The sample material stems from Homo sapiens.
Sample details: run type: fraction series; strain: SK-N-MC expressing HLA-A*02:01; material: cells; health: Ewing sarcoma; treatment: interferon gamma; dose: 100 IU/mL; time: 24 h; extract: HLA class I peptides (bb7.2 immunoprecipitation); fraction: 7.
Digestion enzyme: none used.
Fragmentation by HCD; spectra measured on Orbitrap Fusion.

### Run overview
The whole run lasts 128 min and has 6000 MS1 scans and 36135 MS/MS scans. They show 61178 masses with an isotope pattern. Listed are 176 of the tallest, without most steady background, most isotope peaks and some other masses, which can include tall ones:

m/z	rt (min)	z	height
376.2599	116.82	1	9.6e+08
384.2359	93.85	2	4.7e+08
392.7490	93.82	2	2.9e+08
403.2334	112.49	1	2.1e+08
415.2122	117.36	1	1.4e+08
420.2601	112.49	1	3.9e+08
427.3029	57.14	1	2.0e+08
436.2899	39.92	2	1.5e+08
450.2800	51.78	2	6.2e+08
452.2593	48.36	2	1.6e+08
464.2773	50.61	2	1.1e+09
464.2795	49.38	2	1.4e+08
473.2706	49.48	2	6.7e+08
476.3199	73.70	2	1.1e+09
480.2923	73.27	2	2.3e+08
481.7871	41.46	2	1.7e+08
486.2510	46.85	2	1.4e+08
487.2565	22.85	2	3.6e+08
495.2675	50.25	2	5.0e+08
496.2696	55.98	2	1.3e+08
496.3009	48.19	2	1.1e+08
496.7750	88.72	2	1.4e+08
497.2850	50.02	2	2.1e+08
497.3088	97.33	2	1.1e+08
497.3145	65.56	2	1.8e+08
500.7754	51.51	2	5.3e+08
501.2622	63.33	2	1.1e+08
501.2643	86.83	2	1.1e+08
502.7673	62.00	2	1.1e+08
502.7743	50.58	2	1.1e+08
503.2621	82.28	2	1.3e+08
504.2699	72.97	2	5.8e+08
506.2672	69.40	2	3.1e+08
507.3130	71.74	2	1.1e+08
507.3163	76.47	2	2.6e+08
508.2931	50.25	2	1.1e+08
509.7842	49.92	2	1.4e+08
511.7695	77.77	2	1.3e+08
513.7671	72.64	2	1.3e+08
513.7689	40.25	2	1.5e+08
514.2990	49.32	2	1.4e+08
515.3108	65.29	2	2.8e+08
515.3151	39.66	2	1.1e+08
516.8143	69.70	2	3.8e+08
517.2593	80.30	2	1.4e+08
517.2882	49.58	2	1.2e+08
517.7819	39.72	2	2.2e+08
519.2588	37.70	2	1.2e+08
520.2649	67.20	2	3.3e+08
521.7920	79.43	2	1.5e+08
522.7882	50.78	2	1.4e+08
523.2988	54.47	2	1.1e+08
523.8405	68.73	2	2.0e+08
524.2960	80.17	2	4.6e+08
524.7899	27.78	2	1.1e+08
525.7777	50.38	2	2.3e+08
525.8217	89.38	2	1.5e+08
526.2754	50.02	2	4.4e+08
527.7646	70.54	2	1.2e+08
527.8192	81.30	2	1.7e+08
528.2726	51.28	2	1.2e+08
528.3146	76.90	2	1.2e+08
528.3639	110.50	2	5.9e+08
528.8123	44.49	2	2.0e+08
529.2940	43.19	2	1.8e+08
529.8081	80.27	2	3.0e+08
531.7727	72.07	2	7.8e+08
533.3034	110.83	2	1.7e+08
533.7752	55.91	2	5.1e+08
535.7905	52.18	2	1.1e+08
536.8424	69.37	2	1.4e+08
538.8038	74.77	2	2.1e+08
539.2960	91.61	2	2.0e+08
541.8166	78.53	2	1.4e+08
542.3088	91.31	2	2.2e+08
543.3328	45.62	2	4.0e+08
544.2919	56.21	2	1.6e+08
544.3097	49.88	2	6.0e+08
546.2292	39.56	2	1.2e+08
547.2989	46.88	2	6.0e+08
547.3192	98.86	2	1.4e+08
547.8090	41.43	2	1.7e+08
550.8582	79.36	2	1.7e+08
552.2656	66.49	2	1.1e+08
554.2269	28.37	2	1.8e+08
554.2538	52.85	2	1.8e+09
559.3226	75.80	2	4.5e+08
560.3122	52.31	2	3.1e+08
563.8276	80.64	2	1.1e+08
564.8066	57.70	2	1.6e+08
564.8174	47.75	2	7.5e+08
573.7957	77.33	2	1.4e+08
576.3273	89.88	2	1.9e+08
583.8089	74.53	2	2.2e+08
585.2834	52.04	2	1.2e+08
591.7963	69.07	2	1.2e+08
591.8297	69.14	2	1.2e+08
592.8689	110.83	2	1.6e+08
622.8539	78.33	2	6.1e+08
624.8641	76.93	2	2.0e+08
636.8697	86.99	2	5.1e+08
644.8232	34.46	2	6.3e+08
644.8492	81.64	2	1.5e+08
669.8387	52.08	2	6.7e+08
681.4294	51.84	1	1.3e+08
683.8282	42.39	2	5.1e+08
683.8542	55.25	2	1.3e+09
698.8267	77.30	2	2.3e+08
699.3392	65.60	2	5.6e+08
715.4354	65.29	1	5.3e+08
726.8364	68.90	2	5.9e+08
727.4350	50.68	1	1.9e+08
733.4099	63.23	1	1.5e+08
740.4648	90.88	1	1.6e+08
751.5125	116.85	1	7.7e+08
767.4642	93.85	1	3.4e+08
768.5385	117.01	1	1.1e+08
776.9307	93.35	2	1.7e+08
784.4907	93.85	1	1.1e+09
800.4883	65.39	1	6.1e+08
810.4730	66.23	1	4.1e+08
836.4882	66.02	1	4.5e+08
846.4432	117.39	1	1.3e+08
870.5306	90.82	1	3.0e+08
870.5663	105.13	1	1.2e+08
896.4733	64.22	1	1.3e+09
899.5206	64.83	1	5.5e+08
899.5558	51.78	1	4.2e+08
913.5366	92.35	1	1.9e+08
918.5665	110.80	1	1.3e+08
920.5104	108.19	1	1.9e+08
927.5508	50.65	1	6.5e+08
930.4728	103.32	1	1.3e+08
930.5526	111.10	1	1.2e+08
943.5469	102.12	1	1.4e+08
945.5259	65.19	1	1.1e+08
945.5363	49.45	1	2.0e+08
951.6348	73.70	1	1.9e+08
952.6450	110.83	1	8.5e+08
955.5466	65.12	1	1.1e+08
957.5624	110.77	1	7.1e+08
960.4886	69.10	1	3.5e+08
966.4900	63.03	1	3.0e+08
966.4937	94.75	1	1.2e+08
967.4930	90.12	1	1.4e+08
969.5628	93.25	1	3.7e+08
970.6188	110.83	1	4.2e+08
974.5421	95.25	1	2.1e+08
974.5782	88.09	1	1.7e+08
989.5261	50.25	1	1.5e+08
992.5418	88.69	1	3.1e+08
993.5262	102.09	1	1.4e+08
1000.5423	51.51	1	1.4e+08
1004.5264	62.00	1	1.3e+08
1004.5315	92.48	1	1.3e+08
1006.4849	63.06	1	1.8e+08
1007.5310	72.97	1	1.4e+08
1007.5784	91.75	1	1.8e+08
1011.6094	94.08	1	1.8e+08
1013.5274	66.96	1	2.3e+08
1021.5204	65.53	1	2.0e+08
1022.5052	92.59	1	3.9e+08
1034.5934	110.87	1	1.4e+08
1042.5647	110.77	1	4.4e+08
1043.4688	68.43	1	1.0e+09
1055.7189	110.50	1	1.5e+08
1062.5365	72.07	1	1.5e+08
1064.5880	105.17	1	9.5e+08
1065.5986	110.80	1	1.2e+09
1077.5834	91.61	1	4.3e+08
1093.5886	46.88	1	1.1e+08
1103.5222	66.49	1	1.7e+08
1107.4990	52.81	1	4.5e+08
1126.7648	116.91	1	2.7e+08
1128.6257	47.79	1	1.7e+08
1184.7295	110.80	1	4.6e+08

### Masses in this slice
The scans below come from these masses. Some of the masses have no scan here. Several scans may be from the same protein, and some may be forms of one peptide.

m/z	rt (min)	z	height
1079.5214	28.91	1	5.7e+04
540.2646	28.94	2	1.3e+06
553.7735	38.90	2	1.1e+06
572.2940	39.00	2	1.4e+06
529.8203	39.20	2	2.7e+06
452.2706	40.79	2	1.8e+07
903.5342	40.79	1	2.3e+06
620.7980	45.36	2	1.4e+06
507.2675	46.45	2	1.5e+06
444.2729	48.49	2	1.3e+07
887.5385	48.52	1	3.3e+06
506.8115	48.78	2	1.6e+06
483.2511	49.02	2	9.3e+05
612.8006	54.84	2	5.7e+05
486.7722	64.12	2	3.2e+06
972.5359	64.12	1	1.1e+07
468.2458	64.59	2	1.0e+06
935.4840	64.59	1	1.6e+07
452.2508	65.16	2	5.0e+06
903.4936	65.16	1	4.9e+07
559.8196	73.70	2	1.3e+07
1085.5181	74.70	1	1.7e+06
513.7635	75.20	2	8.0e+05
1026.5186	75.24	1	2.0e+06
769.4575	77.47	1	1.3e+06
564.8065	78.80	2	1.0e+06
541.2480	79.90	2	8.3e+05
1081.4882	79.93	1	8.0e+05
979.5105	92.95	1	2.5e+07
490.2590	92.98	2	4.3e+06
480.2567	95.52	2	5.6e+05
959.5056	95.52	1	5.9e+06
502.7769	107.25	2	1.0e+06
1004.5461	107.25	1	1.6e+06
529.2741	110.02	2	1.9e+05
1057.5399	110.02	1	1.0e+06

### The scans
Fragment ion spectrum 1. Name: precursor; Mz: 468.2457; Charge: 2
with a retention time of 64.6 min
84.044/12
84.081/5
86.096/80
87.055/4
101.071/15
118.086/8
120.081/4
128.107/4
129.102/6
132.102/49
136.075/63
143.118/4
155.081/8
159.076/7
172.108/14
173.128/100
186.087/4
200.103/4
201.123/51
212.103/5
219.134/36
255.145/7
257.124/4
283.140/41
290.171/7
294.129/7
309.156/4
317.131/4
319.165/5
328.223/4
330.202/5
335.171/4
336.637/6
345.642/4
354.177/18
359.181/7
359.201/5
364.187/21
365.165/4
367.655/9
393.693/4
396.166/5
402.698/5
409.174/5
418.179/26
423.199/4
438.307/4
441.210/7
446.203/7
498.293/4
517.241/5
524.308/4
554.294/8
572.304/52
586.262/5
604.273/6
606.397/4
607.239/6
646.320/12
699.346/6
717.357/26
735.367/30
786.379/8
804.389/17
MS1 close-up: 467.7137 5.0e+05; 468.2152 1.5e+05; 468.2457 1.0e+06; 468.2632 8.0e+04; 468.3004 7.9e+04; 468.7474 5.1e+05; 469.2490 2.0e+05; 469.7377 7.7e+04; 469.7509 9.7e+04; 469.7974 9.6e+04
Annotated peaks: 132.102: y1 +L | 219.134: y2 +S | 290.171: y3 +A | 572.304: y6 +PGQ | 735.367: y7 +Y | 201.123: b2 +SI | 364.187: b3 +Y | 646.320: b6 +PGQ | 717.357: b7 +A | 804.389: b8 +S | 554.294: y6-H2O | 699.346: b7-H2O | 786.379: b8-H2O | 173.128: a2 | 155.081: PG internal | 159.076: AS internal | 172.108: QA-CO internal | 186.087: GQ internal | 200.103: QA internal | 257.124: GQA internal | 283.140: PGQ internal | 354.177: PGQA internal | 441.210: PGQAS internal | 446.203: YPGQ internal | 84.044: Q-NH3 immonium | 86.096: L/I immonium | 101.071: Q immonium | 136.075: Y immonium
Candidates:
* SIYPGQASL, probability 0.99
From: Focal adhesion kinase 1 (PTK2, Q05397)

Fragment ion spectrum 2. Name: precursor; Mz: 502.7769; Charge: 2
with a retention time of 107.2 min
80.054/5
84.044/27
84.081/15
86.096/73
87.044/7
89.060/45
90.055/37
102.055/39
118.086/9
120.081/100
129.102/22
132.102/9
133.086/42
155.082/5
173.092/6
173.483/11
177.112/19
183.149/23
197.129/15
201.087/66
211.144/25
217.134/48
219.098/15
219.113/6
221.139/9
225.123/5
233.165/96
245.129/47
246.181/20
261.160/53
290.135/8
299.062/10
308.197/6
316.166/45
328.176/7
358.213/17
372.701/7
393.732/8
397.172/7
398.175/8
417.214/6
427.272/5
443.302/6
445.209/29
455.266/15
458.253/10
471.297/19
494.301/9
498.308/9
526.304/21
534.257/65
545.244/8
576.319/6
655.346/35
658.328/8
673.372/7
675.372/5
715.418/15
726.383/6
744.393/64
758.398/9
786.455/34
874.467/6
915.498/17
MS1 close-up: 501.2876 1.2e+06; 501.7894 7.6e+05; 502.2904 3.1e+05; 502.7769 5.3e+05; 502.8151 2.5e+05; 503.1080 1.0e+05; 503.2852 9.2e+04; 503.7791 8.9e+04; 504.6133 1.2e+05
Annotated peaks: 90.055: y1 +A | 219.098: y2 +E | 290.135: y3 +A | 534.257: y5 +PF | 744.393: y7 +PL | 261.160: b2 +FI | 358.213: b3 +P | 471.297: b4 +L | 715.418: b6 +PF | 786.455: b7 +A | 915.498: b8 +E | 201.087: y2-H2O | 726.383: y7-H2O | 233.165: a2 | 443.302: a4 | 183.149: IP-CO internal | 211.144: IP internal | 217.134: PF-CO internal | 219.113: FA internal | 245.129: PF internal | 308.197: PLP internal | 316.166: PFA internal | 445.209: PFAE internal | 455.266: PLPF internal | 526.304: PLPFA internal | 655.346: PLPFAE internal | 84.044: E-H2O immonium | 86.096: L/I immonium | 102.055: E immonium | 120.081: F immonium
Candidates:
* FIPLPFAEA, probability 0.99
From: Centrosomal protein of 295 kDa (CEP295, Q9C0D2)

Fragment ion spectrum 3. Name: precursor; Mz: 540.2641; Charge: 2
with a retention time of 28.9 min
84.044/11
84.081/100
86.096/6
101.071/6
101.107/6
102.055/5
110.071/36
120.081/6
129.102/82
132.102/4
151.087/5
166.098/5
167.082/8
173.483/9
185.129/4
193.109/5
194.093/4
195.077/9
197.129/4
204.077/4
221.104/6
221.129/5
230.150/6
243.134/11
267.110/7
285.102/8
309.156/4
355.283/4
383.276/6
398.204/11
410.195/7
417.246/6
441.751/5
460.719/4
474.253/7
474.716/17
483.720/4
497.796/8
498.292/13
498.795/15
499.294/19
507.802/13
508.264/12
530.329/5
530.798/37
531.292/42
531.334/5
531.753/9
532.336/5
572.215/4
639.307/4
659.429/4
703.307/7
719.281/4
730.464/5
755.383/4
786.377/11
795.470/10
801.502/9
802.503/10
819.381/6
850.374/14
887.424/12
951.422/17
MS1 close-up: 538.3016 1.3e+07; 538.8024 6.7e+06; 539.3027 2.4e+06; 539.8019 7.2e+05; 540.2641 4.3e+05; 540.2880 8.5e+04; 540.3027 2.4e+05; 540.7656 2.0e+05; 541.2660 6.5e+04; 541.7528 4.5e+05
Annotated peaks: 132.102: y1 +L | 398.204: y3 +HE | 703.307: y6 +GTM(+15.99) | 850.374: y7 +F | 951.422: y8 +T | 230.150: b2 +KT | 819.381: b7 | 410.195: b7++ | 474.716: b8++ +E | 243.134: y2-H2O | 639.307: y6-CH4SO | 786.377: y7-CH4SO | 887.424: y8-CH4SO | 755.383: b7-CH4SO | 101.107: a1 | 508.264: p-CH4SO++ | 531.753: p-NH3++ | 84.044: E-H2O immonium | 84.081: K-NH3 immonium | 86.096: L/I immonium | 102.055: E immonium | 110.071: H immonium | 120.081: F immonium
Candidates:
* KTFGTM(+15.99)HEL, probability 0.99
From: Zinc finger protein ZIC 5 (ZIC5, Q96T25)

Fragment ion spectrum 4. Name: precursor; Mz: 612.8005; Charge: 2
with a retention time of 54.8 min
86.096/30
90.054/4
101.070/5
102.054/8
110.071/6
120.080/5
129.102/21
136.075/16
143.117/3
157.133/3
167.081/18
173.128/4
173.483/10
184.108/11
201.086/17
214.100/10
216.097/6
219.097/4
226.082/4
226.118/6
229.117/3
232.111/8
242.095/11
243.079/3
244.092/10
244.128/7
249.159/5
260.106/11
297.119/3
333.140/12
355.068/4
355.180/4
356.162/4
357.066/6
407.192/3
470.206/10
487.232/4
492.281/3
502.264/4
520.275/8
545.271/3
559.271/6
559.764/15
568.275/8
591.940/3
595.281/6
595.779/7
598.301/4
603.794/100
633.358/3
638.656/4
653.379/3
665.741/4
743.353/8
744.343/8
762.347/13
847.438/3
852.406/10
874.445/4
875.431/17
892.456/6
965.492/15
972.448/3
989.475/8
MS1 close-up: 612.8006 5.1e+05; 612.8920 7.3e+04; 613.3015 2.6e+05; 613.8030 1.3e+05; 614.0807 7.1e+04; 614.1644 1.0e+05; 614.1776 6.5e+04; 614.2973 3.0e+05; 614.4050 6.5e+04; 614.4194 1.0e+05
Annotated peaks: 90.054: y1 +A | 219.097: y2 +E | 333.140: y3 +N | 852.406: y7 | 965.492: y8 +I | 260.106: b2 +QM | 892.456: b7 | 568.275: b9++ +NE | 201.086: y2-H2O | 242.095: b2-H2O | 243.079: b2-NH3 | 355.180: b3-H2O | 356.162: b3-NH3 | 470.206: b4-H2O | 598.301: b5-H2O | 762.347: b6-NH3 | 874.445: b7-H2O | 875.431: b7-NH3 | 989.475: b8-NH3 | 559.271: b9-H2O++ | 559.764: b9-NH3++ | 101.070: a1 | 232.111: a2 | 603.794: p-H2O++ | 216.097: NE-CO internal | 226.082: NE-H2O internal | 229.117: ID internal | 244.092: NE internal | 244.128: DK internal | 407.192: DKY internal | 520.275: IDKY internal | 86.096: L/I immonium | 102.054: E immonium | 136.075: Y immonium
Candidates:
* QMIDKYINEA, probability 0.99
From: Centrosomal protein of 295 kDa (CEP295, Q9C0D2)

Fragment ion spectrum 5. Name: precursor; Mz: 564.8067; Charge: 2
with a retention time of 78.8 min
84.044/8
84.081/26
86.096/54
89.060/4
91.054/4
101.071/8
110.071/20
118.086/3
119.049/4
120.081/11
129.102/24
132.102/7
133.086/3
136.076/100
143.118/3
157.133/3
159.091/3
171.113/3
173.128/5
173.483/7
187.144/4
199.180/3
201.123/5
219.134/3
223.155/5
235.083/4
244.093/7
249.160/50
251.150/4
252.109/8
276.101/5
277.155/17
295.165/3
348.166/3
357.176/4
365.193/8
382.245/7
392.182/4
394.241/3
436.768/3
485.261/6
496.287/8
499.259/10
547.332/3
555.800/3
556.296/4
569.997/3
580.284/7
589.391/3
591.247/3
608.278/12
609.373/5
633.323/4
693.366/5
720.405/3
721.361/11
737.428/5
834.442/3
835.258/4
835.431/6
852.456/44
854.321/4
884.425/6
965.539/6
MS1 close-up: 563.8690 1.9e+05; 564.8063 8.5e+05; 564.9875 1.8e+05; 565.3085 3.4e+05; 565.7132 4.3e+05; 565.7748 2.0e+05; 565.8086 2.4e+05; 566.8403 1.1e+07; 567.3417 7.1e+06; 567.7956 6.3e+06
Annotated peaks: 132.102: y1 +L | 382.245: y3 +HI | 496.287: y4 +N | 609.373: y5 +L | 737.428: y6 +Q | 852.456: y7 +D | 965.539: y8 +L | 277.155: b2 +YL | 392.182: b3 +D | 633.323: b5 +QL | 884.425: b7 +NH | 499.259: b8++ +I | 720.405: y6-NH3 | 834.442: y7-H2O | 835.431: y7-NH3 | 249.160: a2 | 555.800: p-H2O++ | 556.296: p-NH3++ | 223.155: HI-CO internal | 244.093: DQ internal | 251.150: HI internal | 252.109: NH internal | 357.176: LDQ internal | 365.193: LNH internal | 84.044: Q-NH3 immonium | 86.096: L/I immonium | 101.071: Q immonium | 110.071: H immonium | 136.076: Y immonium
Candidates:
* YLDQLNHIL, probability 0.99
From: Mitogen-activated protein kinase 1 (MAPK1, P28482) (or a close relative)

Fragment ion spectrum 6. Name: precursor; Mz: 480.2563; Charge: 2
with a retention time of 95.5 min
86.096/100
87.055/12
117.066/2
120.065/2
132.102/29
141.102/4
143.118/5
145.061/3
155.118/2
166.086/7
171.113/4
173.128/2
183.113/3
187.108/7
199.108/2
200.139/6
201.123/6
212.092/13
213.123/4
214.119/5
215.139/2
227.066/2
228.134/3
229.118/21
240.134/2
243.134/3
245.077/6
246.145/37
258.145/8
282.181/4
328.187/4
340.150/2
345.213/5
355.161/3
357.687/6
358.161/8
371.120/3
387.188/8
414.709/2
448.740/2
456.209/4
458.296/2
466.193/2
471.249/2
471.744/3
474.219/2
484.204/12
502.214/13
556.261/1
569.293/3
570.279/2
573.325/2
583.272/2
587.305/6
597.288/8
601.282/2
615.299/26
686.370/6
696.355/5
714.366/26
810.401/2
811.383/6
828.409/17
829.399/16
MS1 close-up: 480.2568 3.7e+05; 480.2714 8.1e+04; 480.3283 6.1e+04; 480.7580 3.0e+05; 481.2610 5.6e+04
Annotated peaks: 132.102: y1 +I | 246.145: y2 +N | 345.213: y3 +V | 458.296: y4 +L | 573.325: y5 +D | 145.061: b2 +SG | 258.145: b3 +I | 387.188: b4 +E | 502.214: b5 +D | 615.299: b6 +L | 714.366: b7 +V | 828.409: b8 +N | 228.134: y2-H2O | 229.118: y2-NH3 | 328.187: y3-NH3 | 240.134: b3-H2O | 484.204: b5-H2O | 597.288: b6-H2O | 696.355: b7-H2O | 810.401: b8-H2O | 811.383: b8-NH3 | 117.066: a2 | 474.219: a5 | 587.305: a6 | 686.370: a7 | 471.249: p-H2O++ | 471.744: p-NH3++ | 143.118: GI-CO internal | 171.113: GI internal | 214.119: VN internal | 215.139: IE-CO internal | 227.066: ED-H2O internal | 243.134: IE internal | 245.077: ED internal | 340.150: IED-H2O internal | 358.161: IED internal | 86.096: L/I immonium | 87.055: N immonium
Candidates:
* SGIEDLVNI, probability 0.99
From: E3 ubiquitin-protein transferase MAEA (MAEA, Q7L5Y9)

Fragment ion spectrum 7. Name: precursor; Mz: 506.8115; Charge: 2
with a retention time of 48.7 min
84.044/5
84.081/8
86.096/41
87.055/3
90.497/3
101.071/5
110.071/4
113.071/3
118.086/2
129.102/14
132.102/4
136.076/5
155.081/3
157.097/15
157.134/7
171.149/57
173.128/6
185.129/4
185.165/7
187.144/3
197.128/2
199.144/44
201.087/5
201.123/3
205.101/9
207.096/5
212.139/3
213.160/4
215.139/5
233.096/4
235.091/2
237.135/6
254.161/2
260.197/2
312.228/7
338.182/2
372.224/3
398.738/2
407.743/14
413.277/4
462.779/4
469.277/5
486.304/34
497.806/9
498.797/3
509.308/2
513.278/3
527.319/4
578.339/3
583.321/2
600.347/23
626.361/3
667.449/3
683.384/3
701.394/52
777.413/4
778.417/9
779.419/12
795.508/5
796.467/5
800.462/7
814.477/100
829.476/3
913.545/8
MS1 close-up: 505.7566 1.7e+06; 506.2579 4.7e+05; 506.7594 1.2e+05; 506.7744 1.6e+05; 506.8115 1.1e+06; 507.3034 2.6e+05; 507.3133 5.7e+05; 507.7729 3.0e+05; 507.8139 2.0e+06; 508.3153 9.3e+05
Annotated peaks: 132.102: y1 +L | 486.304: y4 +PRT | 600.347: y5 +N | 701.394: y6 +T | 814.477: y7 +L | 407.743: y7++ | 913.545: y8 +V | 199.144: b2 +VV | 312.228: b3 +L | 413.277: b4 +T | 527.319: b5 +N | 215.139: y2-H2O | 372.224: y3-NH3 | 469.277: y4-NH3 | 583.321: y5-NH3 | 683.384: y6-H2O | 796.467: y7-H2O | 398.738: y7-H2O++ | 509.308: b5-H2O | 171.149: a2 | 497.806: p-H2O++ | 185.165: VL-CO internal | 213.160: VL internal | 254.161: PR internal | 86.096: L/I immonium | 87.055: N immonium
Candidates:
* VVLTNPRTL, probability 0.99
From: Procollagen-lysine,2-oxoglutarate 5-dioxygenase 2 (PLOD2, O00469)

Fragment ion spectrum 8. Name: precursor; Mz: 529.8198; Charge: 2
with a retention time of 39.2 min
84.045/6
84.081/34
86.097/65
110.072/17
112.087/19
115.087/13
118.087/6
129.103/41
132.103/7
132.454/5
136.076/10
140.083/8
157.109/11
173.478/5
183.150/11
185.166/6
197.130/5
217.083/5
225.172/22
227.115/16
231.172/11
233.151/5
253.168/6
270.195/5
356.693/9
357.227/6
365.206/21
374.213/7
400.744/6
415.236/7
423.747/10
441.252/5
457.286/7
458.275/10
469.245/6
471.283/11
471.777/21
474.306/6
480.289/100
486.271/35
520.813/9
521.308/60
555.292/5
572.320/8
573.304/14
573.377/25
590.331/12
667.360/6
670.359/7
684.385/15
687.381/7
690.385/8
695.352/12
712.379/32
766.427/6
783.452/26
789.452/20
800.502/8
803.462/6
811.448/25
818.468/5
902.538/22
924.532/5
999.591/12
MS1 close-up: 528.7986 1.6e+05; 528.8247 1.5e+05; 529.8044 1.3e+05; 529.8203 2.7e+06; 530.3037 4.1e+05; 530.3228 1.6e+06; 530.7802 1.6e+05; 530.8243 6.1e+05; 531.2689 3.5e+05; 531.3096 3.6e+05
Annotated peaks: 118.087: y1 +V | 231.172: y2 +L | 573.377: y5 +SRV | 789.452: y7 +SE | 902.538: y8 +L | 270.195: b2 +RL | 357.227: b3 +S | 486.271: b4 +E | 573.304: b5 +S | 365.206: b6++ +R | 471.283: b8++ +VL | 253.168: b2-NH3 | 469.245: b4-NH3 | 555.292: b5-H2O | 712.379: b6-NH3 | 356.693: b6-NH3++ | 811.448: b7-NH3 | 924.532: b8-NH3 | 458.275: a4 | 520.813: p-H2O++ | 521.308: p-NH3++ | 217.083: SE internal | 84.045: E-H2O immonium | 86.097: L/I immonium | 112.087: R-NH3 immonium
Candidates:
* RLSESRVLV, probability 0.99
From: tRNA wybutosine-synthesizing protein 4 (LCMT2, O60294)

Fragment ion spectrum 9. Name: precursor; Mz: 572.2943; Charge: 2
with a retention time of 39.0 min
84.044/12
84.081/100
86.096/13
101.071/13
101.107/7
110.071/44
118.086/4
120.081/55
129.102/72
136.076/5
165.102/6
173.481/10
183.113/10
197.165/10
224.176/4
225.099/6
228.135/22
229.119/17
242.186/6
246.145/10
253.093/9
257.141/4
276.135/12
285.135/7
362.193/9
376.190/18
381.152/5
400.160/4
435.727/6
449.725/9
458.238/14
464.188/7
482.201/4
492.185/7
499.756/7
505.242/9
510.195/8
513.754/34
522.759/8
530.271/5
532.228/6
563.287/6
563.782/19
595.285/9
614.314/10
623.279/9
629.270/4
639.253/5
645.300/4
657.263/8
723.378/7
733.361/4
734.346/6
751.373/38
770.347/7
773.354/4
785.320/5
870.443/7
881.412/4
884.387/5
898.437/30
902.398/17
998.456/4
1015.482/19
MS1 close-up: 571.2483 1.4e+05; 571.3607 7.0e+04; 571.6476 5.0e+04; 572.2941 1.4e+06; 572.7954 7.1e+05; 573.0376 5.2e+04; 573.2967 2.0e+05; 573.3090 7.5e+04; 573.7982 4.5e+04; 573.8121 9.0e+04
Annotated peaks: 118.086: y1 +V | 246.145: y2 +Q | 530.271: y4 +HF | 645.300: y5 +D | 773.354: y6 +Q | 902.398: y7 +E | 1015.482: y8 +L | 242.186: b2 +KL | 614.314: b5 +EQD | 751.373: b6 +H | 376.190: b6++ | 898.437: b7 +F | 449.725: b7++ | 513.754: b8++ +Q | 228.135: y2-H2O | 229.119: y2-NH3 | 884.387: y7-H2O | 998.456: y8-NH3 | 224.176: b2-H2O | 733.361: b6-H2O | 734.346: b6-NH3 | 881.412: b7-NH3 | 505.242: b8-NH3++ | 101.107: a1 | 723.378: a6 | 870.443: a7 | 563.287: p-H2O++ | 563.782: p-NH3++ | 225.099: DH-CO internal | 253.093: DH internal | 257.141: HF-CO internal | 276.135: FQ internal | 285.135: HF internal | 381.152: QDH internal | 400.160: DHF internal | 510.195: EQDH internal | 84.044: E-H2O immonium | 84.081: K-NH3 immonium | 86.096: L/I immonium | 101.071: Q immonium | 110.071: H immonium | 120.081: F immonium
Candidates:
* KLEQDHFQV, probability 0.99
From: Centrosomal protein of 295 kDa (CEP295, Q9C0D2)

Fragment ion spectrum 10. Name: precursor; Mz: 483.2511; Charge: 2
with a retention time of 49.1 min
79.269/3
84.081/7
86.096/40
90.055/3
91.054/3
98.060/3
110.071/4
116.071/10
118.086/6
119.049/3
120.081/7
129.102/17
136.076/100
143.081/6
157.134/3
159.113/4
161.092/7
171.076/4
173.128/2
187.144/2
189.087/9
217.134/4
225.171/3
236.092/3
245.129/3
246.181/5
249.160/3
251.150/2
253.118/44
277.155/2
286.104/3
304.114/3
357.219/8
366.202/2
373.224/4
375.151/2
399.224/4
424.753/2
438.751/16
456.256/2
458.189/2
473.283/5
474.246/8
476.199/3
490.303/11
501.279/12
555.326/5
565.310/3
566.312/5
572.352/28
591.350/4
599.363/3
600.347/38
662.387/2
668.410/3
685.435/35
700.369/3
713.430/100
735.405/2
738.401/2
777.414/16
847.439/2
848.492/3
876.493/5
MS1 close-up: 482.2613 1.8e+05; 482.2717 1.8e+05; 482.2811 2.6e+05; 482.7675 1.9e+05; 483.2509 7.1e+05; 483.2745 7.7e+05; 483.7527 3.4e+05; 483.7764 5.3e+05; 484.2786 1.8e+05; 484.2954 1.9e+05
Annotated peaks: 118.086: y1 +V | 246.181: y2 +K | 490.303: y4 +PF | 591.350: y5 +T | 662.387: y6 +A | 777.414: y7 +D | 189.087: b2 +ST | 304.114: b3 +D | 375.151: b4 +A | 476.199: b5 +T | 171.076: b2-H2O | 286.104: b3-H2O | 458.189: b5-H2O | 161.092: a2 | 474.246: p-H2O++ | 84.081: K-NH3 immonium | 120.081: F immonium
Candidates:
* STDATPFKV, probability 0.90
From: Protein NYNRIN (NYNRIN, Q9P2P1)

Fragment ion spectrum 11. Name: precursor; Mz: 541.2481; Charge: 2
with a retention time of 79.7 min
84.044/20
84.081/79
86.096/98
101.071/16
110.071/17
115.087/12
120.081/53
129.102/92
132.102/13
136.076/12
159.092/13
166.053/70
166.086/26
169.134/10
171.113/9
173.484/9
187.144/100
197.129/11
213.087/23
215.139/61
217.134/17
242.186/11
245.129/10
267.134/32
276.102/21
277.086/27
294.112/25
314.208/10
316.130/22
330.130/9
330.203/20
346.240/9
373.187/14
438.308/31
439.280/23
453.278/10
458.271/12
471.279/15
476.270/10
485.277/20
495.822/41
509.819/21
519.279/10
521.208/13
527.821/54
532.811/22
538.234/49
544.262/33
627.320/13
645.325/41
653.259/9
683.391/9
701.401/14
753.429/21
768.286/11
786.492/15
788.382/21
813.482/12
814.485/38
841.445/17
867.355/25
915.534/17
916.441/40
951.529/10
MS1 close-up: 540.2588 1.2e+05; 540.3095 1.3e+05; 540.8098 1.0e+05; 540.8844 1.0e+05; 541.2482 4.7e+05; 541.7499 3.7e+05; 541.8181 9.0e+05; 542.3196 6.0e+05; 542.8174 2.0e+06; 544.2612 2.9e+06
Annotated peaks: 166.053: y1 +M(+15.99) | 294.112: y2 +Q | 538.234: y4 +PF | 653.259: y5 +D | 768.286: y6 +D | 867.355: y7 +V | 215.139: b2 +TL | 314.208: b3 +V | 544.262: b5 +DD | 788.382: b7 +PF | 916.441: b8 +Q | 276.102: y2-H2O | 277.086: y2-NH3 | 521.208: y4-NH3 | 197.129: b2-H2O | 187.144: a2 | 330.130: VDD internal | 373.187: PFQ internal | 84.044: Q-NH3 immonium | 86.096: L/I immonium | 101.071: Q immonium | 120.081: F immonium
Candidates:
* TLVDDPFQM(+15.99), probability 0.99
From: Splicing factor C9orf78 (C9orf78, Q9NZ63)

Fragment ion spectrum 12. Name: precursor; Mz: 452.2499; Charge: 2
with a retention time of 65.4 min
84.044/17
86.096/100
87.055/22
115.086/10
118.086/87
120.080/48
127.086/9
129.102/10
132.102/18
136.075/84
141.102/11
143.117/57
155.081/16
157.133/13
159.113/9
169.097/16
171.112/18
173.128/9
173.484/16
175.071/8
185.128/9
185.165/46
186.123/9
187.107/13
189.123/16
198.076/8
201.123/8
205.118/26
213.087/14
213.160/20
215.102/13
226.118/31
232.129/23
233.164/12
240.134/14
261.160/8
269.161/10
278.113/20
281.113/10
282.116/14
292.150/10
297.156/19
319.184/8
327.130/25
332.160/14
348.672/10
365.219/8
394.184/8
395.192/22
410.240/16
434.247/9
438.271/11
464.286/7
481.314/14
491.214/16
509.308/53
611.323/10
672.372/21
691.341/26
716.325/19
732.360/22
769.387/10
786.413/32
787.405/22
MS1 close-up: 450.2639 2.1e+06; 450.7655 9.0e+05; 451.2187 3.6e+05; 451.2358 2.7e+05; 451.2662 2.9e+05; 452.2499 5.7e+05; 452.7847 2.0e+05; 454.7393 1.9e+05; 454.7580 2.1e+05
Annotated peaks: 118.086: y1 +V | 232.129: y2 +N | 395.192: y3 +Y | 691.341: y7 | 213.160: b2 +VL | 438.271: b5 +GPA | 509.308: b6 +A | 672.372: b7 +Y | 786.413: b8 +N | 215.102: y2-NH3 | 787.405: y8-NH3 | 769.387: b8-NH3 | 185.165: a2 | 481.314: a6 | 127.086: GP-CO internal | 141.102: PA-CO internal | 143.117: LG-CO internal | 155.081: GP internal | 169.097: PA internal | 171.112: LG internal | 226.118: GPA internal | 240.134: PAA internal | 278.113: YN internal | 297.156: GPAA internal | 86.096: L/I immonium | 87.055: N immonium | 136.075: Y immonium
Candidates:
* VLGPAAYNV, probability 0.99
From: MICOS complex subunit MIC60 (IMMT, Q16891)

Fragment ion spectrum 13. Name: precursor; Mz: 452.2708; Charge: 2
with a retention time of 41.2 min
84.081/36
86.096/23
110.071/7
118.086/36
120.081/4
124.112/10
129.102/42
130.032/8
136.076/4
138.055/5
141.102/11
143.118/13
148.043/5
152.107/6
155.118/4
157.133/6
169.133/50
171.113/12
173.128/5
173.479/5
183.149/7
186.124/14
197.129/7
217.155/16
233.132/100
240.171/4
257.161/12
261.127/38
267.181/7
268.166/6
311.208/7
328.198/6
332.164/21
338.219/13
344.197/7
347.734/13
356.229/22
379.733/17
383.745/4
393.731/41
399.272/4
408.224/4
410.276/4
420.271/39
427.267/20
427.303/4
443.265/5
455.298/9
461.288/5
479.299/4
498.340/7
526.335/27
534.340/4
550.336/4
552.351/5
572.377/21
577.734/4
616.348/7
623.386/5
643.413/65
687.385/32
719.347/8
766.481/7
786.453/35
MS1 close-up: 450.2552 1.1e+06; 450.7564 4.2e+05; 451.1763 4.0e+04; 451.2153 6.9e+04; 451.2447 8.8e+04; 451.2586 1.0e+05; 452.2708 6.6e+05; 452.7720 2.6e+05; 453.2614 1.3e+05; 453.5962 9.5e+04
Annotated peaks: 118.086: y1 +V | 217.155: y2 +V | 572.377: y6 | 643.413: y7 +A | 261.127: b2 +M(+15.99)I | 332.164: b3 +A | 616.348: b6 +GKV | 687.385: b7 +A | 344.197: b7++ | 786.453: b8 +V | 393.731: b8++ | 197.129: b2-CH4SO | 268.166: b3-CH4SO | 552.351: b6-CH4SO | 623.386: b7-CH4SO | 233.132: a2 | 420.271: p-CH4SO++ | 443.265: p-H2O++ | 143.118: VA-CO internal | 171.113: VA internal | 186.124: GK internal | 257.161: AGK internal | 356.229: AGKV internal | 84.081: K-NH3 immonium | 86.096: L/I immonium
Candidates:
* M(+15.99)IAGKVAVV, probability 0.99
From: Adenosylhomocysteinase (AHCY, P23526)

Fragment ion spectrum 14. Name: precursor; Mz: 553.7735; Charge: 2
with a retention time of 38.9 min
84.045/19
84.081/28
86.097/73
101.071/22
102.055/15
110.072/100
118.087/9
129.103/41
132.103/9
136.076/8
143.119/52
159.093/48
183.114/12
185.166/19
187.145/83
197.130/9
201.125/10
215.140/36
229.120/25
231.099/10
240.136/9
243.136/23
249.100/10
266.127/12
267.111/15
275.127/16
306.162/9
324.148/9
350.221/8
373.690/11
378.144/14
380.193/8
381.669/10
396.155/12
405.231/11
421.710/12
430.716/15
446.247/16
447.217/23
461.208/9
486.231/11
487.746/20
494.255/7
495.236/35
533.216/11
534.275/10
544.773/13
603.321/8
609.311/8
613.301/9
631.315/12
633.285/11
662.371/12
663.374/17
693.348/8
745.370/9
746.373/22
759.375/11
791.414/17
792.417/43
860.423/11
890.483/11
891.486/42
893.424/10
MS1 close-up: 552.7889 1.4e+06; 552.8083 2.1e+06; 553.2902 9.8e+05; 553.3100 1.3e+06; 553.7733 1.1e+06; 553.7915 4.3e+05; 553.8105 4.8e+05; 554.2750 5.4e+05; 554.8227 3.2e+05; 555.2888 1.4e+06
Annotated peaks: 118.087: y1 +V | 613.301: y5 | 494.255: b4 | 631.315: b5 +H | 759.375: b6 +Q | 380.193: b6++ | 860.423: b7 +T | 430.716: b7++ | 495.236: b8++ +E | 229.120: y2-H2O | 421.710: b7-H2O++ | 486.231: b8-H2O++ | 143.119: a2 | 603.321: a5 | 544.773: p-H2O++ | 461.208: WHH internal | 84.045: E-H2O immonium | 86.097: L/I immonium | 101.071: Q immonium | 102.055: E immonium | 110.072: H immonium | 159.093: W immonium
Candidates:
* GLWHHQTEV, probability 0.98
From: Neuronal cell adhesion molecule (NRCAM, Q92823)
Likely co-fragmented peptide: TLVEKEMRV, charge 2, m/z 552.81; its peaks: 215.140: b2 | 405.231: y3 | 534.275: y4 | 662.371: y5 | 791.414: y6 | 890.483: y7

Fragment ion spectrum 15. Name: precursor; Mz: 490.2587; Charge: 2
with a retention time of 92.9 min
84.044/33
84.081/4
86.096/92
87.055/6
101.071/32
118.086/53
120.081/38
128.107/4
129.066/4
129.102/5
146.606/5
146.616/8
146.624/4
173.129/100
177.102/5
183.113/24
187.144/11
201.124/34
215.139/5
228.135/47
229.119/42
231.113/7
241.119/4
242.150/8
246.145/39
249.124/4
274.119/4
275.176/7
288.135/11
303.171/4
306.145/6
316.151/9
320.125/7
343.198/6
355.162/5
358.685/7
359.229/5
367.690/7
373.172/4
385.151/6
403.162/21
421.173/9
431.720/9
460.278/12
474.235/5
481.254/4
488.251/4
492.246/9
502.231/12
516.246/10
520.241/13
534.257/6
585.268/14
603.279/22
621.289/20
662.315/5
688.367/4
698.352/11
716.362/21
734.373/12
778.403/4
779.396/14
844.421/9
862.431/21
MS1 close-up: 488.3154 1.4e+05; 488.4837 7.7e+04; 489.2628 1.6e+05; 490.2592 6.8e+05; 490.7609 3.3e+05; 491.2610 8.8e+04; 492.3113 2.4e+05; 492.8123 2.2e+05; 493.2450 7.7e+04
Annotated peaks: 118.086: y1 +V | 246.145: y2 +Q | 359.229: y3 +I | 460.278: y4 +T | 779.396: y7 +DGF | 201.124: b2 +SL | 316.151: b3 +D | 373.172: b4 +G | 520.241: b5 +F | 621.289: b6 +T | 734.373: b7 +I | 862.431: b8 +Q | 228.135: y2-H2O | 229.119: y2-NH3 | 183.113: b2-H2O | 355.162: b4-H2O | 502.231: b5-H2O | 603.279: b6-H2O | 716.362: b7-H2O | 844.421: b8-H2O | 173.129: a2 | 492.246: a5 | 481.254: p-H2O++ | 187.144: TI-CO internal | 215.139: TI internal | 231.113: FT-H2O internal | 242.150: IQ internal | 249.124: FT internal | 288.135: GFT-H2O internal | 306.145: GFT internal | 320.125: DGF internal | 343.198: TIQ internal | 421.173: DGFT internal | 84.044: Q-NH3 immonium | 86.096: L/I immonium | 101.071: Q immonium | 120.081: F immonium
Candidates:
* SLDGFTIQV, probability 0.99
From: 2'-5'-oligoadenylate synthase 2 (OAS2, P29728)

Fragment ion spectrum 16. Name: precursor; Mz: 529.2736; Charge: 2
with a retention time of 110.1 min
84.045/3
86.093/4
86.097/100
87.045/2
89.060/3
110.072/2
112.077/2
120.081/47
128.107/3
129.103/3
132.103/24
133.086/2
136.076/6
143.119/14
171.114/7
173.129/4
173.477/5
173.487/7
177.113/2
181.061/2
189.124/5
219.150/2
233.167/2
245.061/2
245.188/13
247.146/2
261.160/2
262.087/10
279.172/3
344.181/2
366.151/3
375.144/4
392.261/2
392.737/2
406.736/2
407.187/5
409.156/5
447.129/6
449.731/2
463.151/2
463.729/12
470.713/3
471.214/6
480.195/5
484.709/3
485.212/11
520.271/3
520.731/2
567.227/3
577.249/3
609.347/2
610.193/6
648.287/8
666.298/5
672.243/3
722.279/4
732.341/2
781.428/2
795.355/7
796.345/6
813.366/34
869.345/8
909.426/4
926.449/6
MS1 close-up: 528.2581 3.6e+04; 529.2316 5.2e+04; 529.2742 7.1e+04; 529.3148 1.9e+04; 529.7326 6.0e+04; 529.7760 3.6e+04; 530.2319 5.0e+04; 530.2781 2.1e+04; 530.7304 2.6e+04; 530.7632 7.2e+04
Annotated peaks: 132.103: y1 +L | 245.188: y2 +L | 392.261: y3 +F | 262.087: b2 +NM(+15.99) | 409.156: b3 +F | 480.195: b4 +A | 567.227: b5 +S | 666.298: b6 +V | 813.366: b7 +F | 926.449: b8 +L | 245.061: b2-NH3 | 648.287: b6-H2O | 795.355: b7-H2O | 796.345: b7-NH3 | 909.426: b8-NH3 | 520.271: p-H2O++ | 219.150: VF-CO internal | 233.167: FL-CO internal | 247.146: VF internal | 261.160: FL internal | 366.151: M(+15.99)FA internal | 86.097: L/I immonium | 120.081: F immonium
Candidates:
* NM(+15.99)FASVFLL, probability 0.99
From: C3a anaphylatoxin chemotactic receptor (C3AR1, Q16581)

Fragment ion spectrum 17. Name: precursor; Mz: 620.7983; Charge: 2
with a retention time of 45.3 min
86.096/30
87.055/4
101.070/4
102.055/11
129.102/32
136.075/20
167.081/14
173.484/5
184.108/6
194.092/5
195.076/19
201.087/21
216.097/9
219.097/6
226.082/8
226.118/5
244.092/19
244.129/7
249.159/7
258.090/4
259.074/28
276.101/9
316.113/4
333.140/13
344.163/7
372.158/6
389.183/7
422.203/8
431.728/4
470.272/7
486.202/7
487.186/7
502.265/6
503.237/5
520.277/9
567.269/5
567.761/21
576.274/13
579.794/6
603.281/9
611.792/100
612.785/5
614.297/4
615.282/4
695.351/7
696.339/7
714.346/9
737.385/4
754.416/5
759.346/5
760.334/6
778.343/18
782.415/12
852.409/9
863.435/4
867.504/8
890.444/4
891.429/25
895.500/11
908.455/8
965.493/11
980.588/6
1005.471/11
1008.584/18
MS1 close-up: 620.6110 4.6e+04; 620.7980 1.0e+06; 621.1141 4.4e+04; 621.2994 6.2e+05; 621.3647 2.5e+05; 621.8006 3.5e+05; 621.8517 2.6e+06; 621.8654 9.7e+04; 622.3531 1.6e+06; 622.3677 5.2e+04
Against scan 4, the neutral mass is about 16.00 Da heavier. The peaks in common include scan 4's y2, y3, y7 and y8. Shifted by that mass, divided by the ion's charge: that scan's b2 to 276.101, b7 to 908.455, b9++ to 576.274.
Annotated peaks: 219.097: y2 +EA | 333.140: y3 +N | 737.385: y6 +KYI | 852.409: y7 +D | 965.493: y8 +I | 276.101: b2 +QM(+15.99) | 389.183: b3 +I | 908.455: b7 | 576.274: b9++ +NE | 201.087: y2-H2O | 316.113: y3-NH3 | 258.090: b2-H2O | 259.074: b2-NH3 | 372.158: b3-NH3 | 486.202: b4-H2O | 487.186: b4-NH3 | 614.297: b5-H2O | 615.282: b5-NH3 | 778.343: b6-NH3 | 890.444: b7-H2O | 891.429: b7-NH3 | 1005.471: b8-NH3 | 503.237: b8-NH3++ | 567.269: b9-H2O++ | 567.761: b9-NH3++ | 101.070: a1 | 611.792: p-H2O++ | 216.097: NE-CO internal | 226.082: NE-H2O internal | 244.092: NE internal | 244.129: DK internal | 520.277: IDKY internal | 86.096: L/I immonium | 87.055: N immonium | 102.055: E immonium | 136.075: Y immonium
Candidates:
* QM(+15.99)IDKYINEA, probability 0.99
From: Centrosomal protein of 295 kDa (CEP295, Q9C0D2)

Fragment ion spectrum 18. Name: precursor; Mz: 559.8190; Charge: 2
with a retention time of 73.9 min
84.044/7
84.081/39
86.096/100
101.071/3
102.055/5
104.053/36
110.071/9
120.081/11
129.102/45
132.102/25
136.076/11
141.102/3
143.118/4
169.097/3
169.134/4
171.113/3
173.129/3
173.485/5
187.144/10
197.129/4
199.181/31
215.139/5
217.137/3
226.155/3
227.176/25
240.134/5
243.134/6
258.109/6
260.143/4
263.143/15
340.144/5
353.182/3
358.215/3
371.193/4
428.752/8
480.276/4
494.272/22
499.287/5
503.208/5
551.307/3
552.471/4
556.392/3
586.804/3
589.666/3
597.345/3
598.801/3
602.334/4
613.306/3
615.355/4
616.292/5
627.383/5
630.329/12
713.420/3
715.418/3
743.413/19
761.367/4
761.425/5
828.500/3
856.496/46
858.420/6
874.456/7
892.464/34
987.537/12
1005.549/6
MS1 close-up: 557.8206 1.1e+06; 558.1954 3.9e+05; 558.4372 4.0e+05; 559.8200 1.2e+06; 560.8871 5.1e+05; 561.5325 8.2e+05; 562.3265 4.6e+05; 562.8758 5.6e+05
Annotated peaks: no ion series assigned
Candidates: no confident match

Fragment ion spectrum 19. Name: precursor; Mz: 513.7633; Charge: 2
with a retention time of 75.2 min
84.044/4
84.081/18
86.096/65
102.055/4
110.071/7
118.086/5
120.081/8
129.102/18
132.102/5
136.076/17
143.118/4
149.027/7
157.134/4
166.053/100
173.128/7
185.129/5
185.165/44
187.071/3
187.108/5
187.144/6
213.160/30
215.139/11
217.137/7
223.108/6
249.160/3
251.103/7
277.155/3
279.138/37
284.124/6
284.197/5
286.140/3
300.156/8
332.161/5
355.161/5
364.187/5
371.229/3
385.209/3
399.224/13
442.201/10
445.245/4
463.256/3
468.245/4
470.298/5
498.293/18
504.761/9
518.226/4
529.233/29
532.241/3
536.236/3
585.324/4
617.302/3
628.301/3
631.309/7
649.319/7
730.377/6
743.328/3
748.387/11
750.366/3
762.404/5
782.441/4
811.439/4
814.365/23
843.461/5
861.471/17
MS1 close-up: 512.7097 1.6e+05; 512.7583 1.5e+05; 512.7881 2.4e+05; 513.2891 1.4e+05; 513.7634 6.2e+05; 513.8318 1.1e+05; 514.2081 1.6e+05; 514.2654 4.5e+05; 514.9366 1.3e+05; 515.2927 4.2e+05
Annotated peaks: 166.053: y1 +M(+15.99) | 279.138: y2 +L | 442.201: y3 +Y | 529.233: y4 +S | 628.301: y5 +V | 743.328: y6 +D | 814.365: y7 +A | 213.160: b2 +VL | 284.197: b3 +A | 399.224: b4 +D | 498.293: b5 +V | 585.324: b6 +S | 748.387: b7 +Y | 861.471: b8 +L | 102.055: y1-CH4SO | 215.139: y2-CH4SO | 750.366: y7-CH4SO | 730.377: b7-H2O | 843.461: b8-H2O | 185.165: a2 | 371.229: a4 | 470.298: a5 | 504.761: p-H2O++ | 157.134: LA-CO internal | 185.129: LA internal | 187.071: AD internal | 187.108: VS internal | 223.108: SY-CO internal | 249.160: YL-CO internal | 251.103: SY internal | 277.155: YL internal | 286.140: ADV internal | 300.156: LAD internal | 364.187: SYL internal | 463.256: VSYL internal | 86.096: L/I immonium | 136.076: Y immonium
Candidates:
* VLADVSYLM(+15.99), probability 0.99
From: Beta-adrenergic receptor kinase 1 (GRK2, P25098) (or a close relative)

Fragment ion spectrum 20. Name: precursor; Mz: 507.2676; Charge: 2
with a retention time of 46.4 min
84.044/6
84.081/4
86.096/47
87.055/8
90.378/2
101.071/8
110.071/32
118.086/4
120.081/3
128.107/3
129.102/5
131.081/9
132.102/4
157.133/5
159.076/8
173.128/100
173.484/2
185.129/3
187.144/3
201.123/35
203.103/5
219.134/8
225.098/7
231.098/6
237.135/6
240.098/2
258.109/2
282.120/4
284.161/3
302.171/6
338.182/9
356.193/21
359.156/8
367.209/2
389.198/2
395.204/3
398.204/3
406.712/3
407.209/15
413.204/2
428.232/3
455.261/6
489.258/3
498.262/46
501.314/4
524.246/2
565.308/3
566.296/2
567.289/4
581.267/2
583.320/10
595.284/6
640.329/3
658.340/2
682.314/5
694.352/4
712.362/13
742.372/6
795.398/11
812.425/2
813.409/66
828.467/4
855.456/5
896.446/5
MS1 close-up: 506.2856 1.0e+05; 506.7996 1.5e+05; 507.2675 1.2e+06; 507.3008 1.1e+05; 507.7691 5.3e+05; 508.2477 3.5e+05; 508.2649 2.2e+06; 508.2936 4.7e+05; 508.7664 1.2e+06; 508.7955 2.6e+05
Annotated peaks: 132.102: y1 +L | 219.134: y2 +S | 356.193: y3 +H | 455.261: y4 +V | 583.320: y5 +Q | 712.362: y6 +E | 813.409: y7 +T | 407.209: y7++ | 201.123: b2 +SL | 302.171: b3 +T | 658.340: b6 +EQV | 795.398: b7 +H | 398.204: b7++ | 338.182: y3-H2O | 565.308: y5-H2O | 566.296: y5-NH3 | 694.352: y6-H2O | 284.161: b3-H2O | 413.204: b4-H2O | 640.329: b6-H2O | 389.198: b7-H2O++ | 173.128: a2 | 498.262: p-H2O++ | 203.103: TE-CO internal | 225.098: HS internal | 231.098: TE internal | 237.135: VH internal | 240.098: EQ-H2O internal | 258.109: EQ internal | 359.156: TEQ internal | 84.044: E-H2O immonium | 86.096: L/I immonium | 101.071: Q immonium | 110.071: H immonium
Candidates:
* SLTEQVHSL, probability 0.99
From: Centrosomal protein of 97 kDa (CEP97, Q8IW35)

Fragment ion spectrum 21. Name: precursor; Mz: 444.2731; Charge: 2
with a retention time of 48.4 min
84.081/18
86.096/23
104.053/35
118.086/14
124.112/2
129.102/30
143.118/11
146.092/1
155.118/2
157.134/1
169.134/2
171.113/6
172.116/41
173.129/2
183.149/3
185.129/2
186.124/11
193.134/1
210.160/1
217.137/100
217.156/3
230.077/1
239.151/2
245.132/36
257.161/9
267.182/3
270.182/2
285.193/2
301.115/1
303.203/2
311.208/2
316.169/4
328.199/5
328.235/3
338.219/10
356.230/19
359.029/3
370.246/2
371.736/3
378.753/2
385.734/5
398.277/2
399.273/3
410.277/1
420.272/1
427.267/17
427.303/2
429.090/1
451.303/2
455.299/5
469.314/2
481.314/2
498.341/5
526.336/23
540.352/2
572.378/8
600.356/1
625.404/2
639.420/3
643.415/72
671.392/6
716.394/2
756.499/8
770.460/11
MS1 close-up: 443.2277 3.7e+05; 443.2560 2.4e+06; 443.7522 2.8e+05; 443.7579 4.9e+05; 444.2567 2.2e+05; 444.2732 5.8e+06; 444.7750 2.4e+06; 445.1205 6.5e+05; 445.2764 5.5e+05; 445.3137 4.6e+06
Against scan 13, this peptide measures about 16.00 Da lighter. Recurring here: that scan's y1, y2, y6 and y7. Shifted by that mass: that scan's b2 to 245.132, b3 to 316.169, b6 to 600.356, b7 to 671.392, b8 to 770.460.
Annotated peaks: 118.086: y1 +V | 217.156: y2 +V | 572.378: y6 | 643.415: y7 +A | 756.499: y8 +I | 378.753: y8++ | 245.132: b2 +MI | 316.169: b3 +A | 600.356: b6 +GKV | 671.392: b7 +A | 770.460: b8 +V | 385.734: b8++ | 270.182: y3-H2O | 217.137: a2 | 143.118: VA-CO internal | 157.134: IA-CO internal | 171.113: VA internal | 185.129: IA internal | 186.124: GK internal | 257.161: AGK internal | 285.193: GKV internal | 356.230: AGKV internal | 370.246: IAGK internal | 398.277: KVAV internal | 84.081: K-NH3 immonium | 86.096: L/I immonium | 104.053: M immonium
Candidates:
* MIAGKVAVV, probability 0.99
From: Adenosylhomocysteinase (AHCY, P23526)

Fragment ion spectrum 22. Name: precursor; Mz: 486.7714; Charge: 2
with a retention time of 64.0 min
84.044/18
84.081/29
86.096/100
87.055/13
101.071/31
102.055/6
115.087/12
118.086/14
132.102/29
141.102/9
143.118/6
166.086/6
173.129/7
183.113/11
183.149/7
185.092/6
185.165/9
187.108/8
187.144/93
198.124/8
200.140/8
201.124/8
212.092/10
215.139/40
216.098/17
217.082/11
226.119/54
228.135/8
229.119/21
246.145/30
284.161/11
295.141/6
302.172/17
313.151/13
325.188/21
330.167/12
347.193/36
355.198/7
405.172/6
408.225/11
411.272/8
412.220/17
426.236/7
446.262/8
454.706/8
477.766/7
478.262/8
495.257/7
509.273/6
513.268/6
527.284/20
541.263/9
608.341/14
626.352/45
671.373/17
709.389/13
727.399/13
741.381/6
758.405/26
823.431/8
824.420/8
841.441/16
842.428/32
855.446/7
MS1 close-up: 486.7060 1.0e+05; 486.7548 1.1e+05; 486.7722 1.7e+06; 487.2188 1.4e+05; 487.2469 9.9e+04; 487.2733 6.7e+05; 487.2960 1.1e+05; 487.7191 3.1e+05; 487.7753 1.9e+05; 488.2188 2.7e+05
Annotated peaks: 132.102: y1 +L | 246.145: y2 +N | 347.193: y3 +T | 446.262: y4 +V | 671.373: y6 +PQ | 758.405: y7 +S | 215.139: b2 +TL | 302.172: b3 +S | 527.284: b5 +PQ | 626.352: b6 +V | 727.399: b7 +T | 841.441: b8 +N | 228.135: y2-H2O | 229.119: y2-NH3 | 330.167: y3-NH3 | 741.381: y7-NH3 | 284.161: b3-H2O | 509.273: b5-H2O | 608.341: b6-H2O | 709.389: b7-H2O | 823.431: b8-H2O | 824.420: b8-NH3 | 187.144: a2 | 477.766: p-H2O++ | 478.262: p-NH3++ | 173.129: LS-CO internal | 183.113: LS-H2O internal | 185.092: SP internal | 198.124: PQ-CO internal | 201.124: LS internal | 216.098: TN internal | 226.119: PQ internal | 295.141: SPQ-H2O internal | 313.151: SPQ internal | 325.188: PQV internal | 412.220: SPQV internal | 426.236: LSPQ internal | 84.044: Q-NH3 immonium | 86.096: L/I immonium | 87.055: N immonium | 101.071: Q immonium
Candidates:
* TLSPQVTNL, probability 0.99
From: Zinc finger protein ZIC 5 (ZIC5, Q96T25)

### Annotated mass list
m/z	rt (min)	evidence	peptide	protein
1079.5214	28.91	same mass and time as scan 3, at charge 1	KTFGTM(+15.99)HEL	ZIC5
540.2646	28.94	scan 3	KTFGTM(+15.99)HEL	ZIC5
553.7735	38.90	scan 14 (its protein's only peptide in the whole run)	GLWHHQTEV	NRCAM (rests on one peptide)
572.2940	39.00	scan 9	KLEQDHFQV	CEP295
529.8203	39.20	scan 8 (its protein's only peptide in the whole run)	RLSESRVLV	LCMT2 (rests on one peptide)
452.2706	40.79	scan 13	M(+15.99)IAGKVAVV	AHCY
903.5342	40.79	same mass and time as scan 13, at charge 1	M(+15.99)IAGKVAVV	AHCY
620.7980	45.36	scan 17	QM(+15.99)IDKYINEA	CEP295
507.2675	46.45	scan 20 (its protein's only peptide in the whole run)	SLTEQVHSL	CEP97 (rests on one peptide)
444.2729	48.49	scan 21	MIAGKVAVV	AHCY
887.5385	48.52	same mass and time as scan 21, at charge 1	MIAGKVAVV	AHCY
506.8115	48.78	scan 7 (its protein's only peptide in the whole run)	VVLTNPRTL	PLOD2 (rests on one peptide)
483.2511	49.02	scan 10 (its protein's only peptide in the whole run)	STDATPFKV	NYNRIN (rests on one peptide)
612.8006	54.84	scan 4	QMIDKYINEA	CEP295
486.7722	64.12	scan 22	TLSPQVTNL	ZIC5
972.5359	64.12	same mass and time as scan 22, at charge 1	TLSPQVTNL	ZIC5
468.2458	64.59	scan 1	SIYPGQASL	PTK2
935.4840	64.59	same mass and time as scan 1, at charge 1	SIYPGQASL	PTK2
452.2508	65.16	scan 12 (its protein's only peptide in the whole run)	VLGPAAYNV	IMMT (rests on one peptide)
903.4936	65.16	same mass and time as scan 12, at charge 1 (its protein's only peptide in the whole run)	VLGPAAYNV	IMMT (rests on one peptide)
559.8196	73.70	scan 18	unassigned	-
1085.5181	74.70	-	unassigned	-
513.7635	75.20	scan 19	VLADVSYLM(+15.99)	GRK2 (or a close relative)
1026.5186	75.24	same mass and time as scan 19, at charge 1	VLADVSYLM(+15.99)	GRK2 (or a close relative)
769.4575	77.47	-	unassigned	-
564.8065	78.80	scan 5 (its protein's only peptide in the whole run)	YLDQLNHIL	MAPK1 (or a close relative) (rests on one peptide)
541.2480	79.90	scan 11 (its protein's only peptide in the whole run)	TLVDDPFQM(+15.99)	C9orf78 (rests on one peptide)
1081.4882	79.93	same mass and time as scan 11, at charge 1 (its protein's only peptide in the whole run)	TLVDDPFQM(+15.99)	C9orf78 (rests on one peptide)
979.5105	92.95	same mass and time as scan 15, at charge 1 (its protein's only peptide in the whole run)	SLDGFTIQV	OAS2 (rests on one peptide)
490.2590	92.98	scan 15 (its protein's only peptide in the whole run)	SLDGFTIQV	OAS2 (rests on one peptide)
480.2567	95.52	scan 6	SGIEDLVNI	MAEA
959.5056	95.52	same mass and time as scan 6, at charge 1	SGIEDLVNI	MAEA
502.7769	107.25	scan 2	FIPLPFAEA	CEP295
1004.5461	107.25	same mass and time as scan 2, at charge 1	FIPLPFAEA	CEP295
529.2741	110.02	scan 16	NM(+15.99)FASVFLL	C3AR1
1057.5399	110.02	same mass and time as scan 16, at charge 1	NM(+15.99)FASVFLL	C3AR1

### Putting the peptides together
- Scans 2, 4, 9 and 17: 3 peptides of Centrosomal protein of 295 kDa (CEP295, Q9C0D2). These scans cover residues 668-676, 1655-1663 and 2046-2055 of its 2601 residues.
- Scans 3 and 22: 2 peptides of Zinc finger protein ZIC 5 (ZIC5, Q96T25). These scans cover residues 409-417 and 588-596 of its 639 residues.